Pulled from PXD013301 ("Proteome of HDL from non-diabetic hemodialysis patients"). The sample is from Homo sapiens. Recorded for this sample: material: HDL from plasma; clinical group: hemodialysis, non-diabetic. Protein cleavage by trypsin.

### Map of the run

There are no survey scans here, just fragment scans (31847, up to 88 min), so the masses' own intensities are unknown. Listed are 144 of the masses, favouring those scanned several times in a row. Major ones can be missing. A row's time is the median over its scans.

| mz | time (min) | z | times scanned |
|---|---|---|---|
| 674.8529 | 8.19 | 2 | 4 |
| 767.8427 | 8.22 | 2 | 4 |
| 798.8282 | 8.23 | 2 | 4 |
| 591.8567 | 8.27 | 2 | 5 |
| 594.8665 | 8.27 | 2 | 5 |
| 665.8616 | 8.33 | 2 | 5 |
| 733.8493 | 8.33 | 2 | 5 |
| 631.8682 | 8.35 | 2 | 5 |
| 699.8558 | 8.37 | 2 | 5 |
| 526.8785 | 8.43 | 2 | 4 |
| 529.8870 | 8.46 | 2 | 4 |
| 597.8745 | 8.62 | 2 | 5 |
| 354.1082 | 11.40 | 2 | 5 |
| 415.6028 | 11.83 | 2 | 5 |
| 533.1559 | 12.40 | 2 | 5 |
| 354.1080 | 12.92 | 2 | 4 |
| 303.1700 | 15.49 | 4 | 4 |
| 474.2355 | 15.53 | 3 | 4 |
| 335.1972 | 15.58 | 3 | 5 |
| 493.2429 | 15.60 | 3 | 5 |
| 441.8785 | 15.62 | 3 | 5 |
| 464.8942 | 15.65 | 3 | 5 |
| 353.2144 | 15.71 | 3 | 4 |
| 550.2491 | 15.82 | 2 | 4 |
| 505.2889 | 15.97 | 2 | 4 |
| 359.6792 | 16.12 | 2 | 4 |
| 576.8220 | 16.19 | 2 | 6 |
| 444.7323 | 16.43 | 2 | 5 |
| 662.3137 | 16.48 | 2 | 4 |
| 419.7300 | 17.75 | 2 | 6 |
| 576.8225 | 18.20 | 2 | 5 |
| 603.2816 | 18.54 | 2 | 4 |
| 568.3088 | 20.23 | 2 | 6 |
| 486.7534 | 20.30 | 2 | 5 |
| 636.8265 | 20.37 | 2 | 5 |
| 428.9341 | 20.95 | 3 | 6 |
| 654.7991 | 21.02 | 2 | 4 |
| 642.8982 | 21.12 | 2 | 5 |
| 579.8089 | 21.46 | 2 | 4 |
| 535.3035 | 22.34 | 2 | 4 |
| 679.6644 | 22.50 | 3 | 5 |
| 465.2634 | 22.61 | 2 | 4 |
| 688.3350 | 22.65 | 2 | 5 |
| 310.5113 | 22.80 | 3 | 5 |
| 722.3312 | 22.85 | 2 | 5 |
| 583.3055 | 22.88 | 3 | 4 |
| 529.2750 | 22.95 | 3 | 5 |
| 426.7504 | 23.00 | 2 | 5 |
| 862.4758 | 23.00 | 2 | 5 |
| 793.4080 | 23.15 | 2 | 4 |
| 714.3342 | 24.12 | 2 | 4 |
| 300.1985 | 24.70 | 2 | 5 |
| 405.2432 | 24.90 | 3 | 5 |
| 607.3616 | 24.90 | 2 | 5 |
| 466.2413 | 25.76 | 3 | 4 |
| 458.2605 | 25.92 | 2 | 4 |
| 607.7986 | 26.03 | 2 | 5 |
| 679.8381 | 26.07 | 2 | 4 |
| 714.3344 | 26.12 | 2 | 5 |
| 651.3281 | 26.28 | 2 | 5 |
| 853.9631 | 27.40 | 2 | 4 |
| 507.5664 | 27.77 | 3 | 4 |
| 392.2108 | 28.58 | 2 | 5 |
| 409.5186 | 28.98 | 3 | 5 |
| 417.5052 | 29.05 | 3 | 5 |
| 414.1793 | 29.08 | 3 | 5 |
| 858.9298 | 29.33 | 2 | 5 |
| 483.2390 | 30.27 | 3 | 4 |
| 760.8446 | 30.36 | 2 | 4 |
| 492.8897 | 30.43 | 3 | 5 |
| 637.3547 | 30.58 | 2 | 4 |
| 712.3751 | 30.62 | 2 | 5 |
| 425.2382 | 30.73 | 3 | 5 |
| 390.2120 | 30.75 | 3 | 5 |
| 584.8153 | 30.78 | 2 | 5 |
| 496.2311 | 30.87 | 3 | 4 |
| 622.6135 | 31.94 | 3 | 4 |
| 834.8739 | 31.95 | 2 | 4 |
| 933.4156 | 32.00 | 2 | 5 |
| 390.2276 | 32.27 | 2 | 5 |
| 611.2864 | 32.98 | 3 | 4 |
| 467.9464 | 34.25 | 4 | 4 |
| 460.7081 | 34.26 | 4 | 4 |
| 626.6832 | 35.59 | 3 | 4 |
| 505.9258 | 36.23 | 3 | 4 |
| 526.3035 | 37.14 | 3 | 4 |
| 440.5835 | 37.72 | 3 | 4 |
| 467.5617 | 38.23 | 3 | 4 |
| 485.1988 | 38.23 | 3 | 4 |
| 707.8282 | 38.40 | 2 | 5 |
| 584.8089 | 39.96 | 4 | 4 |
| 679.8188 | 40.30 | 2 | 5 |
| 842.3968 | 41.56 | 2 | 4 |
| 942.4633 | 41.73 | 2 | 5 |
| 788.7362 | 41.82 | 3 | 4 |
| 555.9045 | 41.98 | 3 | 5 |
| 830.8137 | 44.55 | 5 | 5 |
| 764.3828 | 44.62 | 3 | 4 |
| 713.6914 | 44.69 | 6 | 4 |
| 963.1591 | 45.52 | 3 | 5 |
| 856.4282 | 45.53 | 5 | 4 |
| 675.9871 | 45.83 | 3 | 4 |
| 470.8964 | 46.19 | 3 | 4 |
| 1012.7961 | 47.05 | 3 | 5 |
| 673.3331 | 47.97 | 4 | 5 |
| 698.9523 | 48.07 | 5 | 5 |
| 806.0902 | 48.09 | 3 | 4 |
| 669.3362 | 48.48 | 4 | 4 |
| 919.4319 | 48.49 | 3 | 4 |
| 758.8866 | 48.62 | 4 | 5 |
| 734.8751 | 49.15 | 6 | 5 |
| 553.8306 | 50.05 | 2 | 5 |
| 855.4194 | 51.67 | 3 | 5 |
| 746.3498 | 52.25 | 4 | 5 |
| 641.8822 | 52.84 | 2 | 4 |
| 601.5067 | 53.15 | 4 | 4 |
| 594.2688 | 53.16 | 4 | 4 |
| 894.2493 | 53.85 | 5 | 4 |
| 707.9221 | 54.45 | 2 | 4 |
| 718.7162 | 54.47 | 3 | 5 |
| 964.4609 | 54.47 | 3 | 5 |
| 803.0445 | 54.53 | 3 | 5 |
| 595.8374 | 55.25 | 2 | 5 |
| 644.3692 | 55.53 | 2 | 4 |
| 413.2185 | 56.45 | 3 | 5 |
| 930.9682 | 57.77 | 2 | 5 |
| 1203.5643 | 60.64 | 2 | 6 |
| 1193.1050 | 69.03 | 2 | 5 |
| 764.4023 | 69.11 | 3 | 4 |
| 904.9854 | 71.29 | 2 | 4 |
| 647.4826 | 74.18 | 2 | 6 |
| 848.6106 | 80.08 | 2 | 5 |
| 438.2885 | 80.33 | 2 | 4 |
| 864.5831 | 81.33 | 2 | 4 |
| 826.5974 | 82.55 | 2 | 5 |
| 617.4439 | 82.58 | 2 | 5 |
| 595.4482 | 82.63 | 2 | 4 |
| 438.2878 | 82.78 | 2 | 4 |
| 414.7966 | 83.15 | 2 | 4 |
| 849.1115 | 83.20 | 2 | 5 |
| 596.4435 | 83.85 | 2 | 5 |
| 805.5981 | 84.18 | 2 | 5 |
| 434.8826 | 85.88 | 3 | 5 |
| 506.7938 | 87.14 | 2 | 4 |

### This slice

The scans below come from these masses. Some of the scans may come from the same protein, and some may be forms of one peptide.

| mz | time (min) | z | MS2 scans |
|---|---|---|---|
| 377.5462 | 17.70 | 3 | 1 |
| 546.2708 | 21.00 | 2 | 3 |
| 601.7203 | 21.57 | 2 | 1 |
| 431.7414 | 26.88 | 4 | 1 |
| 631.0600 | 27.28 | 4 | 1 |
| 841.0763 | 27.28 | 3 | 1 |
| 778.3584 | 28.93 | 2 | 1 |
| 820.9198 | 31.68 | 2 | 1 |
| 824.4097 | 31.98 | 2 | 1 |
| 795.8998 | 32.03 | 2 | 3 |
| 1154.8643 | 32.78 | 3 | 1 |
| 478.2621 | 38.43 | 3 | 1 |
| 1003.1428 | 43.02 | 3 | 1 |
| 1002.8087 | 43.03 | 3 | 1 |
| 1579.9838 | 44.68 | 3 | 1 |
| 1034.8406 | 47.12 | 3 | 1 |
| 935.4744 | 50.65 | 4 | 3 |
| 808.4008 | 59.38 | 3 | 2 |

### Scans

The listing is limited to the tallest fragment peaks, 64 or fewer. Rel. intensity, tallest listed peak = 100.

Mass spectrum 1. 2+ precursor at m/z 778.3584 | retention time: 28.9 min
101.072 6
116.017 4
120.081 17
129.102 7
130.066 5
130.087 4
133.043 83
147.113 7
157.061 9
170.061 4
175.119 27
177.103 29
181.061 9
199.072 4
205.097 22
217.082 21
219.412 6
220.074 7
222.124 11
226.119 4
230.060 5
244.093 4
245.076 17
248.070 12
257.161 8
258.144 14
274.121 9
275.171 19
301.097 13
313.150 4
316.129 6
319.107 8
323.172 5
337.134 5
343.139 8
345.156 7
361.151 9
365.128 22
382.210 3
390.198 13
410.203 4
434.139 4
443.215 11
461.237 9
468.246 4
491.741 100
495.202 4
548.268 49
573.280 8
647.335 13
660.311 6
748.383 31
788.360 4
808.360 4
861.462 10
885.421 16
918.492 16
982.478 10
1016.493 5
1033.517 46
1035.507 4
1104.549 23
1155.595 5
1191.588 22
Leading candidate: GFC(+57.02)SAN(+0.98)GITVSADQK, high
From: Serum paraoxonase/lactonase 3 (PON3, Q15166)
Fragment ions: 147.113 -> y1, 275.171 -> y2, 390.198 -> y3, 461.237 -> y4, 548.268 -> y5, 647.335 -> y6, 748.383 -> y7, 861.462 -> y8, 918.492 -> y9, 1033.517 -> y10, 1104.549 -> y11, 1191.588 -> y12, 205.097 -> b2, 365.128 -> b3, 129.102 -> y1-H2O, 130.087 -> y1-NH3, 257.161 -> y2-H2O, 258.144 -> y2-NH3, 1016.493 -> y10-NH3, 177.103 -> a2, 337.134 -> a3, 220.074 -> internal-C(+57.02)S-CO, 230.060 -> internal-C(+57.02)S-H2O, 244.093 -> internal-DQ, 248.070 -> internal-C(+57.02)S, 301.097 -> internal-C(+57.02)SA-H2O, 319.107 -> internal-C(+57.02)SA, 101.072 -> imm(Q), 120.081 -> imm(F), 133.043 -> imm(C(cam))

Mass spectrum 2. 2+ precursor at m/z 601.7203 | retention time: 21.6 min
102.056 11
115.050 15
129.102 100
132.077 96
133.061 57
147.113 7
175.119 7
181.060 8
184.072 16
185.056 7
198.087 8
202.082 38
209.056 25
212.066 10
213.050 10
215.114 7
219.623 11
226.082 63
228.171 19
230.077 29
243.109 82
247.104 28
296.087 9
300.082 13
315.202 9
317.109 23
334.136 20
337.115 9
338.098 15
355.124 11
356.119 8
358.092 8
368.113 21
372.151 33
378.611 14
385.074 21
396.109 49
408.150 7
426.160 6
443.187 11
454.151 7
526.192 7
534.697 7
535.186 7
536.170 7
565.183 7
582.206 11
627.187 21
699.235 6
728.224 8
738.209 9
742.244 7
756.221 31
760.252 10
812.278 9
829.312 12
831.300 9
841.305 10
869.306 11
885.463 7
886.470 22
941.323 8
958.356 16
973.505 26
Leading candidate: NQEAC(+57.02)ELSNN with an aluminium ion in place of three protons (+23.958 Da); the site is not settled, fairly high
From: Apolipoprotein M (APOM, O95445)
Fragment ions: 133.061 -> y1, 247.104 -> y2, 334.136 -> y3, 760.252 -> y6, 243.109 -> b2, 372.151 -> b3, 443.187 -> b4, 756.221 -> b6, 869.306 -> b7, 115.050 -> y1-H2O, 230.077 -> y2-NH3, 317.109 -> y3-NH3, 582.206 -> y5-H2O, 742.244 -> y6-H2O, 226.082 -> b2-NH3, 355.124 -> b3-NH3, 426.160 -> b4-NH3, 738.209 -> b6-H2O, 215.114 -> a2, 728.224 -> a6, 841.305 -> a7, 385.074 -> internal-AC(+57.02)E(+23.96), 102.056 -> imm(E)

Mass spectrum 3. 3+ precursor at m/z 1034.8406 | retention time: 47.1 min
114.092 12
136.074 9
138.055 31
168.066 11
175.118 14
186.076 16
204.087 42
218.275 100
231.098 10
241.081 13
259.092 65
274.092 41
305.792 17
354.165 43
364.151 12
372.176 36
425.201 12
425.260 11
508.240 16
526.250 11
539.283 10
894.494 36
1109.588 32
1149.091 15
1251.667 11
Leading candidate: EELATFDPVDNIVFNM(+15.99)AAGSAPMQLHLR, fairly high
From: Apolipoprotein M (APOM, O95445)
Fragment ions: 175.118 -> y1, 425.260 -> y3, 894.494 -> y7, 1109.588 -> y10, 1251.667 -> y12, 1149.091 -> y21 2+, 259.092 -> b2, 372.176 -> b3, 241.081 -> b2-H2O, 354.165 -> b3-H2O, 425.201 -> b4-H2O, 526.250 -> b5-H2O, 231.098 -> a2, 364.151 -> internal-TFD, 539.283 -> internal-PVDNI

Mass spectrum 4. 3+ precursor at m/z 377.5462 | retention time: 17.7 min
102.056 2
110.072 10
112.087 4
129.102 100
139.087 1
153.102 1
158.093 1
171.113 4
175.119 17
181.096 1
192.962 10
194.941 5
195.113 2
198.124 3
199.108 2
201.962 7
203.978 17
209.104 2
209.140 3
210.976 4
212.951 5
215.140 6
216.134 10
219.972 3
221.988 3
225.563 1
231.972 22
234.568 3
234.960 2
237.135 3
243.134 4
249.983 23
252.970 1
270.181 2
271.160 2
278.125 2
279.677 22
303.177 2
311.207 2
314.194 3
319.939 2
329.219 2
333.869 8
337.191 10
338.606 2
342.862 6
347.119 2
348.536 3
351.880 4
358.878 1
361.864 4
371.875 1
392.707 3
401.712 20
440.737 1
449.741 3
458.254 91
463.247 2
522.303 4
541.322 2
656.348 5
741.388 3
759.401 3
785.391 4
Leading candidate: KELSRVDQR, very low
From: Pre-rRNA-processing protein TSR1 homolog (TSR1, Q2NL82), if the peptide is right
Fragment ions: 175.119 -> y1, 303.177 -> y2, 337.191 -> y5 2+, 458.254 -> b4, 158.093 -> y1-NH3, 656.348 -> y5-NH3, 371.875 -> precursor-NH3 3+, 102.056 -> imm(E), 112.087 -> imm(R-NH3)

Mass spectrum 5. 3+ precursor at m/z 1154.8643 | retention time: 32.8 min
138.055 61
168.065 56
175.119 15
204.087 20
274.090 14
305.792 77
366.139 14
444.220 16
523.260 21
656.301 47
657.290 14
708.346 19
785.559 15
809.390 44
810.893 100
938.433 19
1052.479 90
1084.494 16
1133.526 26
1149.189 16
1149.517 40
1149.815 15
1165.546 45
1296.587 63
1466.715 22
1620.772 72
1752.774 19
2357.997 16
Leading candidate: TEGRPDM(+15.99)KTELFSSSC(+57.02)PGGIMLNETGQGYQR, fairly high
From: Apolipoprotein M (APOM, O95445)
Fragment ions: 175.119 -> y1, 523.260 -> y4, 708.346 -> y6, 809.390 -> y7, 938.433 -> y8, 1052.479 -> y9, 1165.546 -> y10, 1296.587 -> y11, 1466.715 -> y13, 1620.772 -> y15, 810.893 -> y15 2+, 444.220 -> b4, 656.301 -> b6, 1149.517 -> b21 2+, 1133.526 -> precursor-CH4SO 3+, 1149.189 -> precursor-NH3 3+

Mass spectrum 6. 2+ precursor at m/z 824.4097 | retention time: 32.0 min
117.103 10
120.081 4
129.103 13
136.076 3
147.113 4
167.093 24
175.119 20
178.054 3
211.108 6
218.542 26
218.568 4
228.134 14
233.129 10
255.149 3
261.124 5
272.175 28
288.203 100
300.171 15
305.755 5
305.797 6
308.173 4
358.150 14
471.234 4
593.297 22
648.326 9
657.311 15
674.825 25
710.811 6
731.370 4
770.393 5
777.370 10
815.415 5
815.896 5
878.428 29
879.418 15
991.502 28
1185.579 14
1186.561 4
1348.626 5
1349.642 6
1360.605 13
Leading candidate: WIYH(+57.02)LTEGSTDLR, fairly high
From: Apolipoprotein M (APOM, O95445)
Fragment ions: 175.119 -> y1, 288.203 -> y2, 648.326 -> y6, 777.370 -> y7, 878.428 -> y8, 991.502 -> y9, 1185.579 -> y10, 593.297 -> y10 2+, 1348.626 -> y11, 674.825 -> y11 2+, 731.370 -> y12 2+, 300.171 -> b2, 657.311 -> b4, 770.393 -> b5, 1360.605 -> b11, 272.175 -> a2, 815.415 -> precursor-H2O 2+, 815.896 -> precursor-NH3 2+, 358.150 -> internal-YH(+57.02), 471.234 -> internal-IYH(+57.02), 136.076 -> imm(Y)

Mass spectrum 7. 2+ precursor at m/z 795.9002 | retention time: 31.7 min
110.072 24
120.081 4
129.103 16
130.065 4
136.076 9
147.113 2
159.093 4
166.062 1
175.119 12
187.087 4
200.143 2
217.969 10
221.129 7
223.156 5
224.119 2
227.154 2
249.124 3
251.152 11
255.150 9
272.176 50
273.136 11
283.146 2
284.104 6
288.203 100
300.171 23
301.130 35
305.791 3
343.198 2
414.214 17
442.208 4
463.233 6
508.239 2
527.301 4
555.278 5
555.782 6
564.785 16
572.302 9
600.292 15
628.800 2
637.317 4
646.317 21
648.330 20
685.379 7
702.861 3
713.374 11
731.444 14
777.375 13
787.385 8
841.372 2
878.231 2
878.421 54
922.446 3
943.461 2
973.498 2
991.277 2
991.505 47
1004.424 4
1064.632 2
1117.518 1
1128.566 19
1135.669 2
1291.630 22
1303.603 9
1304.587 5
Compared with scan 6, the neutral mass is about 57.02 Da lighter. Shared peaks include that scan's b2, y1, y2, y6, y7, y8 and y9. Moved by the same mass, divided by the ion's charge: scan 6's b4 to 600.292, b5 to 713.374, b11 to 1303.603, y10 to 1128.566, y10 2+ to 564.785.
Leading candidate: WIYHLTEGSTDLR, high
From: Apolipoprotein M (APOM, O95445)
Fragment ions: 175.119 -> y1, 288.203 -> y2, 648.330 -> y6, 777.375 -> y7, 878.421 -> y8, 991.505 -> y9, 1128.566 -> y10, 564.785 -> y10 2+, 1291.630 -> y11, 646.317 -> y11 2+, 702.861 -> y12 2+, 300.171 -> b2, 463.233 -> b3, 600.292 -> b4, 713.374 -> b5, 943.461 -> b7, 1303.603 -> b11, 973.498 -> y9-H2O, 555.782 -> y10-H2O 2+, 637.317 -> y11-H2O 2+, 272.176 -> a2, 572.302 -> a4, 685.379 -> a5, 787.385 -> precursor-NH3 2+, 223.156 -> internal-HL-CO, 251.152 -> internal-HL, 273.136 -> internal-YH-CO, 301.130 -> internal-YH, 414.214 -> internal-IYH, 527.301 -> internal-IYHL, 110.072 -> imm(H), 136.076 -> imm(Y), 159.093 -> imm(W)

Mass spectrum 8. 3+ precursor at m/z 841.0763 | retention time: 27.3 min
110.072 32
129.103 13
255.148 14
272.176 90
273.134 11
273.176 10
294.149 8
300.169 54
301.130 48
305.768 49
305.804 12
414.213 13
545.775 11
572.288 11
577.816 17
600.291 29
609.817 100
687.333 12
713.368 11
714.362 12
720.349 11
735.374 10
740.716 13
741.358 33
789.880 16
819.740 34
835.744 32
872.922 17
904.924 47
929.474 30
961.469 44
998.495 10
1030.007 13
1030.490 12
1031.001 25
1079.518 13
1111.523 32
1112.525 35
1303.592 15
Relative to scan 6, the neutral mass is about 873.40 Da heavier. Shared peaks include scan 6's b2. Shifted by that mass, divided by the ion's charge: that scan's y10 2+ to 1030.007 (y18 2+ here), y11 2+ to 1111.523 (y19 2+ here).
Leading candidate: WIYHLTEGSTDLRTEGRPDM(+15.99)K, fairly high
From: Apolipoprotein M (APOM, O95445)
Fragment ions: 294.149 -> y2, 609.817 -> y10 2+, 789.880 -> y14 2+, 904.924 -> y16 2+, 961.469 -> y17 2+, 1030.007 -> y18 2+, 1111.523 -> y19 2+, 741.358 -> y19 3+, 300.169 -> b2, 600.291 -> b4, 713.368 -> b5, 1303.592 -> b11, 129.103 -> y1-H2O, 577.816 -> y10-CH4SO 2+, 872.922 -> y16-CH4SO 2+, 272.176 -> a2, 819.740 -> precursor-CH4SO 3+, 273.134 -> internal-YH-CO, 301.130 -> internal-YH, 414.213 -> internal-IYH, 110.072 -> imm(H)

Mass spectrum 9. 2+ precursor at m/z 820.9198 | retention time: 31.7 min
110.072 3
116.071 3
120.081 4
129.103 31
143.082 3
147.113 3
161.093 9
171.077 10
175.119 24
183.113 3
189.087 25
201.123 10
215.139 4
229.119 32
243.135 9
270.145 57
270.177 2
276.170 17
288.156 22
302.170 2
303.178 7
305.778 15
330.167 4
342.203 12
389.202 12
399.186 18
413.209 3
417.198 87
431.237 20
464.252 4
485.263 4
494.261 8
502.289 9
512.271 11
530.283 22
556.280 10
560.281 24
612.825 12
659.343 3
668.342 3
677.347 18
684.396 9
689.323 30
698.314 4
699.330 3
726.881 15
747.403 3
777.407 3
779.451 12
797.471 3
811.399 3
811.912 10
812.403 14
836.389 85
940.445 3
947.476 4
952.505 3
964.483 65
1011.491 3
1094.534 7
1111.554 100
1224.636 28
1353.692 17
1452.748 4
Leading candidate: STVEIFKFEEQQR, high
From: Serum paraoxonase/lactonase 3 (PON3, Q15166)
Fragment ions: 175.119 -> y1, 303.178 -> y2, 431.237 -> y3, 560.281 -> y4, 689.323 -> y5, 836.389 -> y6, 964.483 -> y7, 1111.554 -> y8, 556.280 -> y8 2+, 1224.636 -> y9, 612.825 -> y9 2+, 1353.692 -> y10, 1452.748 -> y11, 726.881 -> y11 2+, 777.407 -> y12 2+, 189.087 -> b2, 288.156 -> b3, 417.198 -> b4, 530.283 -> b5, 677.347 -> b6, 952.505 -> b8, 1094.534 -> y8-NH3, 668.342 -> y10-H2O 2+, 171.077 -> b2-H2O, 270.145 -> b3-H2O, 399.186 -> b4-H2O, 512.271 -> b5-H2O, 659.343 -> b6-H2O, 161.093 -> a2, 389.202 -> a4, 502.289 -> a5, 811.912 -> precursor-H2O 2+, 812.403 -> precursor-NH3 2+, 183.113 -> internal-TV-H2O, 201.123 -> internal-TV, 215.139 -> internal-EI-CO, 229.119 -> internal-VE, 243.135 -> internal-EI, 276.170 -> internal-FK, 330.167 -> internal-TVE, 342.203 -> internal-VEI, 120.081 -> imm(F)

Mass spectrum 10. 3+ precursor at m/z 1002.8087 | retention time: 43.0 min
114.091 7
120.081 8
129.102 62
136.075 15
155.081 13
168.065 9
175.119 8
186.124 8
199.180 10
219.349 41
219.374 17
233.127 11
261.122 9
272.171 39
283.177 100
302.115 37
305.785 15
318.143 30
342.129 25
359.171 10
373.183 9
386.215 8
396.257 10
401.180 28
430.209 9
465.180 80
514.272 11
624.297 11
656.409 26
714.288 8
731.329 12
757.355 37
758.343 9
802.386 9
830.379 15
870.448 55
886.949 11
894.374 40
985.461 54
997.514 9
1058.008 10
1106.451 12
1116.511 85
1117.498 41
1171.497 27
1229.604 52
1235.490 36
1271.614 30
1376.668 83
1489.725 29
Leading candidate: YPGM(+15.99)PNFAPDEPGKIFLMDLNEQNPR, high
From: Serum paraoxonase/lactonase 3 (PON3, Q15166)
Fragment ions: 175.119 -> y1, 272.171 -> y2, 386.215 -> y3, 514.272 -> y4, 757.355 -> y6, 870.448 -> y7, 985.461 -> y8, 1116.511 -> y9, 1229.604 -> y10, 1376.668 -> y11, 1489.725 -> y12, 1271.614 -> y22 2+, 261.122 -> b2, 318.143 -> b3, 465.180 -> b4, 894.374 -> b8, 1106.451 -> b10, 1235.490 -> b11, 401.180 -> b4-CH4SO, 830.379 -> b8-CH4SO, 1171.497 -> b11-CH4SO, 233.127 -> a2, 155.081 -> internal-PG, 186.124 -> internal-GK, 283.177 -> internal-PGK, 302.115 -> internal-PGM(+15.99), 342.129 -> internal-PDE, 359.171 -> internal-PNF, 396.257 -> internal-PGKI, 430.209 -> internal-PNFA, 624.297 -> internal-PDEPGK, 656.409 -> internal-PGKIFL, 120.081 -> imm(F), 136.075 -> imm(Y)

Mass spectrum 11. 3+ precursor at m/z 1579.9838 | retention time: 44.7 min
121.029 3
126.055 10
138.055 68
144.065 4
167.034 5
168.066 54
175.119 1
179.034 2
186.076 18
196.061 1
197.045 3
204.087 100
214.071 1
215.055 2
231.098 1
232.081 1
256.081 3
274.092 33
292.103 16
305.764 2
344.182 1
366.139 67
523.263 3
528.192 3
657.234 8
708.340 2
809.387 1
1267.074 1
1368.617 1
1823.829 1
Leading candidate: unidentified

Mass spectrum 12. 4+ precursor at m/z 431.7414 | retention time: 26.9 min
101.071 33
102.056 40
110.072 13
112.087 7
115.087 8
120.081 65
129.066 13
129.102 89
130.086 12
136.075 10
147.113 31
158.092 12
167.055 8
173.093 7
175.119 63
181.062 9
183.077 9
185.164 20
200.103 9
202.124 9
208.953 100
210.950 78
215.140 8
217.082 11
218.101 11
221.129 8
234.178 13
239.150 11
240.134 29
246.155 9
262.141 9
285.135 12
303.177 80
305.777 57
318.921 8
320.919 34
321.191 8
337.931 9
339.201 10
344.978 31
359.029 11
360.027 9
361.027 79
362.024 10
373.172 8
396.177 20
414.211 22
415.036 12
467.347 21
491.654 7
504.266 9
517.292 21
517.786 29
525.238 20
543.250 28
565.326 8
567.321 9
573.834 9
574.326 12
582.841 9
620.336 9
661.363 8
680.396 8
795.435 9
Leading candidate: unassigned

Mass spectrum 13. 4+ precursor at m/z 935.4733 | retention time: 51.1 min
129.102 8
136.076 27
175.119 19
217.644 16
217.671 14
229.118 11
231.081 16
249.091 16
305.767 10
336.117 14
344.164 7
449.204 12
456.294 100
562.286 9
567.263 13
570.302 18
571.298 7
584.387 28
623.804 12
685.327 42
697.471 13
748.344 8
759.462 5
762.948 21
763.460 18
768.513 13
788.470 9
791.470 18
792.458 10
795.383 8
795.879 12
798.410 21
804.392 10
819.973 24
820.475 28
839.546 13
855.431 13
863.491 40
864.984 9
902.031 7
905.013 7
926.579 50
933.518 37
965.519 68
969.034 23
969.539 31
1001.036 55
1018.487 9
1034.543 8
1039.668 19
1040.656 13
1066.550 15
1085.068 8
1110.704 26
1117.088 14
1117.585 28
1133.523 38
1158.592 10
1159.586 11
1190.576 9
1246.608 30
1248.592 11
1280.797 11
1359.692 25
Leading candidate: GRDGAIDLGYDLLM(+15.99)TMAGMSGGPM(+31.99)GLAISAALKPALR, low / GRDGAIDLGYDLLM(+15.99)TMAGM(+31.99)SGGPMGLAISAALKPALR, very low
Positional isomers that this scan does not fully resolve.
From: Apolipoprotein F (APOF, Q13790), if the peptide is right
Fragment ions for the first candidate: 175.119 -> y1, 456.294 -> y4, 584.387 -> y5, 697.471 -> y6, 768.513 -> y7, 839.546 -> y8, 926.579 -> y9, 1039.668 -> y10, 1110.704 -> y11, 1280.797 -> y13, 965.519 -> y20 2+, 1001.036 -> y21 2+, 1066.550 -> y22 2+, 1117.088 -> y23 2+, 570.302 -> b6, 685.327 -> b7, 798.410 -> b8, 855.431 -> b9, 1018.487 -> b10, 1133.523 -> b11, 567.263 -> b11 2+, 1246.608 -> b12, 623.804 -> b12 2+, 1359.692 -> b13, 804.392 -> b15 2+, 795.383 -> b15-H2O 2+, 795.879 -> b15-NH3 2+, 229.118 -> internal-ID, 231.081 -> internal-M(+15.99)T-H2O, 249.091 -> internal-M(+15.99)T, 336.117 -> internal-GYD, 449.204 -> internal-DLGY, 136.076 -> imm(Y), 1117.585 -> y23 2+ isotope

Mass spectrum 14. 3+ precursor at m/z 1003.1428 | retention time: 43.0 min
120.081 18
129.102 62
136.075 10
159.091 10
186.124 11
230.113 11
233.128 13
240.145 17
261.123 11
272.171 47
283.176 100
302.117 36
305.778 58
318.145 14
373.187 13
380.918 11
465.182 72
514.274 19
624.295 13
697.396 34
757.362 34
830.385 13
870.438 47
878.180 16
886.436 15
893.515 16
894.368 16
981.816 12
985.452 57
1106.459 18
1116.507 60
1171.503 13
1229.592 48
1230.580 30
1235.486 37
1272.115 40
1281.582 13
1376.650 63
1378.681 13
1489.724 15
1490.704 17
Leading candidate: YPGM(+15.99)PNFAPDEPGKIFLMDLNEQNPR as its M+1 isotope, fairly high / YPGM(+15.99)PN(+0.98)FAPDEPGKIFLMDLNEQNPR, very low
Deamidation and a 13C precursor both add about 1 Da.
From: Serum paraoxonase/lactonase 3 (PON3, Q15166)
Fragment ions for the first candidate: 272.171 -> y2, 514.274 -> y4, 757.362 -> y6, 870.438 -> y7, 985.452 -> y8, 1116.507 -> y9, 1229.592 -> y10, 1376.650 -> y11, 1489.724 -> y12, 261.123 -> b2, 318.145 -> b3, 465.182 -> b4, 894.368 -> b8, 1106.459 -> b10, 1235.486 -> b11, 830.385 -> b8-CH4SO, 1171.503 -> b11-CH4SO, 233.128 -> a2, 186.124 -> internal-GK, 283.176 -> internal-PGK, 302.117 -> internal-PGM(+15.99), 624.295 -> internal-PDEPGK, 120.081 -> imm(F), 136.075 -> imm(Y)

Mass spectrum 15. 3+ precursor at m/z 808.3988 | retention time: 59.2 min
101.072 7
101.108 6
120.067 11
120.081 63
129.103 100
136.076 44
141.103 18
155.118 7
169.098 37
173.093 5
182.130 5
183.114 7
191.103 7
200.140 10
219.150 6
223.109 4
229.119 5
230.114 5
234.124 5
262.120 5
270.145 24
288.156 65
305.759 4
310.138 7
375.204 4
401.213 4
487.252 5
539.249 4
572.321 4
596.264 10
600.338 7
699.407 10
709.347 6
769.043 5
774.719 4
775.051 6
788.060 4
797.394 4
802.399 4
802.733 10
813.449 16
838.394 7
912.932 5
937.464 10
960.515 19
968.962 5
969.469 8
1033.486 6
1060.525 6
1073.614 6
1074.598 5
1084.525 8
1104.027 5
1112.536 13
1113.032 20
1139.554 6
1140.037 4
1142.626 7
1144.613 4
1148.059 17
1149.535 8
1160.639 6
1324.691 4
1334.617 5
Leading candidate: KSLADLANFTPFPDEWTVEDK, very low
From: REST corepressor 2 (RCOR2, Q8IZ40), if the peptide is right
Fragment ions: 1148.059 -> y20 2+, 699.407 -> b7, 813.449 -> b8, 960.515 -> b9, 129.103 -> y1-H2O, 101.108 -> a1, 802.399 -> precursor-H2O 3+, 802.733 -> precursor-NH3 3+, 120.081 -> imm(F)

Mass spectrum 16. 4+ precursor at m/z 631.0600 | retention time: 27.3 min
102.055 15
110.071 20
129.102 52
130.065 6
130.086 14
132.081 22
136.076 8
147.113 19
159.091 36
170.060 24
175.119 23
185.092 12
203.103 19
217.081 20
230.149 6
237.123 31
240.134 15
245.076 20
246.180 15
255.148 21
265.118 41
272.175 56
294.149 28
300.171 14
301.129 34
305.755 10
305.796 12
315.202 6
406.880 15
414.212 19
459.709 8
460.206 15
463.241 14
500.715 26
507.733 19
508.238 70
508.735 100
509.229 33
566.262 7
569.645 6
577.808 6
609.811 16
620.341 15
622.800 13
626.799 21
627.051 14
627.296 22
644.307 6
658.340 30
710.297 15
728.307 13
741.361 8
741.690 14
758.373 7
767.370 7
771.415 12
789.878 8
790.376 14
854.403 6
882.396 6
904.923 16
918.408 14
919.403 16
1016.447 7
Same neutral mass as scan 8, at another charge and at about the same time. Recurring here: that scan's b2, y2, y10 2+, y14 2+, y16 2+ and y19 3+.
Leading candidate: WIYHLTEGSTDLRTEGRPDM(+15.99)K, fairly high
From: Apolipoprotein M (APOM, O95445)
Fragment ions: 147.113 -> y1, 294.149 -> y2, 609.811 -> y10 2+, 406.880 -> y10 3+, 789.878 -> y14 2+, 854.403 -> y15 2+, 904.923 -> y16 2+, 741.361 -> y19 3+, 300.171 -> b2, 463.241 -> b3, 129.102 -> y1-H2O, 130.086 -> y1-NH3, 230.149 -> y2-CH4SO, 272.175 -> a2, 626.799 -> precursor-NH3 4+, 414.212 -> internal-IYH, 102.055 -> imm(E), 110.071 -> imm(H), 136.076 -> imm(Y), 159.091 -> imm(W), 627.051 -> precursor-NH3 4+ isotope, 627.296 -> precursor-NH3 4+ 2nd isotope, 741.690 -> y19 3+ isotope, 790.376 -> y14 2+ isotope

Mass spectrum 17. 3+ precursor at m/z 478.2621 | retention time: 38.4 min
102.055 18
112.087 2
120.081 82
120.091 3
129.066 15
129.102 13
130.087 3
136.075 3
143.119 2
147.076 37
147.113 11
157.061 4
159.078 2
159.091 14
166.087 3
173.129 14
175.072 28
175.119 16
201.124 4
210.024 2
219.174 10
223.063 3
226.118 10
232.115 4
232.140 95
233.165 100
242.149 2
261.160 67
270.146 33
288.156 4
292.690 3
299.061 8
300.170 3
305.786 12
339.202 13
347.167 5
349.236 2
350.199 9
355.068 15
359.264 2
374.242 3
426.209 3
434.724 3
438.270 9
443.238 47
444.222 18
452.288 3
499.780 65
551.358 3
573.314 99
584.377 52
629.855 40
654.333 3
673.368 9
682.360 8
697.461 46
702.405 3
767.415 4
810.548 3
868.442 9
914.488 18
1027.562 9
Leading candidate: SSLFLWVRPN(+0.98)GR, high
From: Platelet glycoprotein Ib alpha chain (GP1BA, P07359)
Fragment ions: 175.119 -> y1, 232.140 -> y2, 347.167 -> y3, 444.222 -> y4, 350.199 -> y6 2+, 443.238 -> y7 2+, 499.780 -> y8 2+, 573.314 -> y9 2+, 629.855 -> y10 2+, 673.368 -> y11 2+, 175.072 -> b2, 288.156 -> b3, 426.209 -> y4-H2O, 682.360 -> y6-NH3, 868.442 -> y7-NH3, 434.724 -> y7-NH3 2+, 157.061 -> b2-H2O, 270.146 -> b3-H2O, 147.076 -> a2, 173.129 -> internal-SL-CO, 201.124 -> internal-SL, 233.165 -> internal-LF-CO, 261.160 -> internal-LF, 300.170 -> internal-LW, 374.242 -> internal-LFL, 112.087 -> imm(R-NH3), 120.081 -> imm(F), 159.091 -> imm(W)

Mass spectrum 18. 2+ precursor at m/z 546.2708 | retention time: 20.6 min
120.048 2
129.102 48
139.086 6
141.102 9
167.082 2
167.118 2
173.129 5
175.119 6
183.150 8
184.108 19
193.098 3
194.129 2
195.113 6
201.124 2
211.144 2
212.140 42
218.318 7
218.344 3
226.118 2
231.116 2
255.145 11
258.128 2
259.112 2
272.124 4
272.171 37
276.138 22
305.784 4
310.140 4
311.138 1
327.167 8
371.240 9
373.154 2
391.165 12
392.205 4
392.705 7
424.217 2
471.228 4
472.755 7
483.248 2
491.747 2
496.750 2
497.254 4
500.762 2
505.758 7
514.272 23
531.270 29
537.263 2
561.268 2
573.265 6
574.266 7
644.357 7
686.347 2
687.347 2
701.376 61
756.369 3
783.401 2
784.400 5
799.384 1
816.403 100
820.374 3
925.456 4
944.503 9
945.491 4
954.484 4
Leading candidate: M(+15.99)KDGLC(+57.02)VPR, high
From: Apolipoprotein M (APOM, O95445)
Fragment ions: 175.119 -> y1, 272.171 -> y2, 371.240 -> y3, 531.270 -> y4, 644.357 -> y5, 701.376 -> y6, 816.403 -> y7, 944.503 -> y8, 472.755 -> y8 2+, 276.138 -> b2, 391.165 -> b3, 561.268 -> b5, 820.374 -> b7, 255.145 -> y2-NH3, 799.384 -> y7-NH3, 212.140 -> b2-CH4SO, 258.128 -> b2-H2O, 259.112 -> b2-NH3, 327.167 -> b3-CH4SO, 373.154 -> b3-H2O, 756.369 -> b7-CH4SO, 120.048 -> a1, 514.272 -> precursor-CH4SO 2+, 537.263 -> precursor-H2O 2+

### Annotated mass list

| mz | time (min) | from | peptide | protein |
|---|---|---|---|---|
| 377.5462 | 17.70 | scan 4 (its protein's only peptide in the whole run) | KELSRVDQR (only a guess) | TSR1, if the peptide is right (rests on one peptide) |
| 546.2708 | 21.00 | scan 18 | M(+15.99)KDGLC(+57.02)VPR | APOM |
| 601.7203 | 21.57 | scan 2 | NQEAC(+57.02)ELSNN and an aluminium ion in place of three protons (+23.958 Da), position not fixed by the fragments | APOM |
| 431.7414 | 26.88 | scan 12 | unlabelled | - |
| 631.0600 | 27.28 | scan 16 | WIYHLTEGSTDLRTEGRPDM(+15.99)K | APOM |
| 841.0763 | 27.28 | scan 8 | WIYHLTEGSTDLRTEGRPDM(+15.99)K | APOM |
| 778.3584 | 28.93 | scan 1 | GFC(+57.02)SAN(+0.98)GITVSADQK | PON3 |
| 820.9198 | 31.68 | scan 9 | STVEIFKFEEQQR | PON3 |
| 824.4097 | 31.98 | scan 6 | WIYH(+57.02)LTEGSTDLR | APOM |
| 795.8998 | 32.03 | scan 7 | WIYHLTEGSTDLR | APOM |
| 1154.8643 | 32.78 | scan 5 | TEGRPDM(+15.99)KTELFSSSC(+57.02)PGGIMLNETGQGYQR | APOM |
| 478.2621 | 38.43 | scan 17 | SSLFLWVRPN(+0.98)GR | GP1BA |
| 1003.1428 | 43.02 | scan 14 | YPGM(+15.99)PNFAPDEPGKIFLMDLNEQNPR as its M+1 isotope | PON3 |
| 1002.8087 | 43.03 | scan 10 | YPGM(+15.99)PNFAPDEPGKIFLMDLNEQNPR | PON3 |
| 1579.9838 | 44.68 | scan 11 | unlabelled | - |
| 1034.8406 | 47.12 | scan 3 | EELATFDPVDNIVFNM(+15.99)AAGSAPMQLHLR | APOM |
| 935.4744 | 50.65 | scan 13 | GRDGAIDLGYDLLM(+15.99)TMAGMSGGPM(+31.99)GLAISAALKPALR (only a guess) | APOF, if the peptide is right |
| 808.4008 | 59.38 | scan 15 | KSLADLANFTPFPDEWTVEDK (only a guess) | RCOR2, if the peptide is right |

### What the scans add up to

- Scans 1, 9, 10 and 14: 3 peptides of Serum paraoxonase/lactonase 3 (PON3, Q15166). These scans cover residues 71-96, 138-150 and 218-232 of its 354 residues.
- Scans 2, 3, 5, 6, 7, 8, 16 and 18: 6 peptides of Apolipoprotein M (APOM, O95445). These scans cover residues 58-85, 90-98, 100-143 and 179-188 of its 188 residues.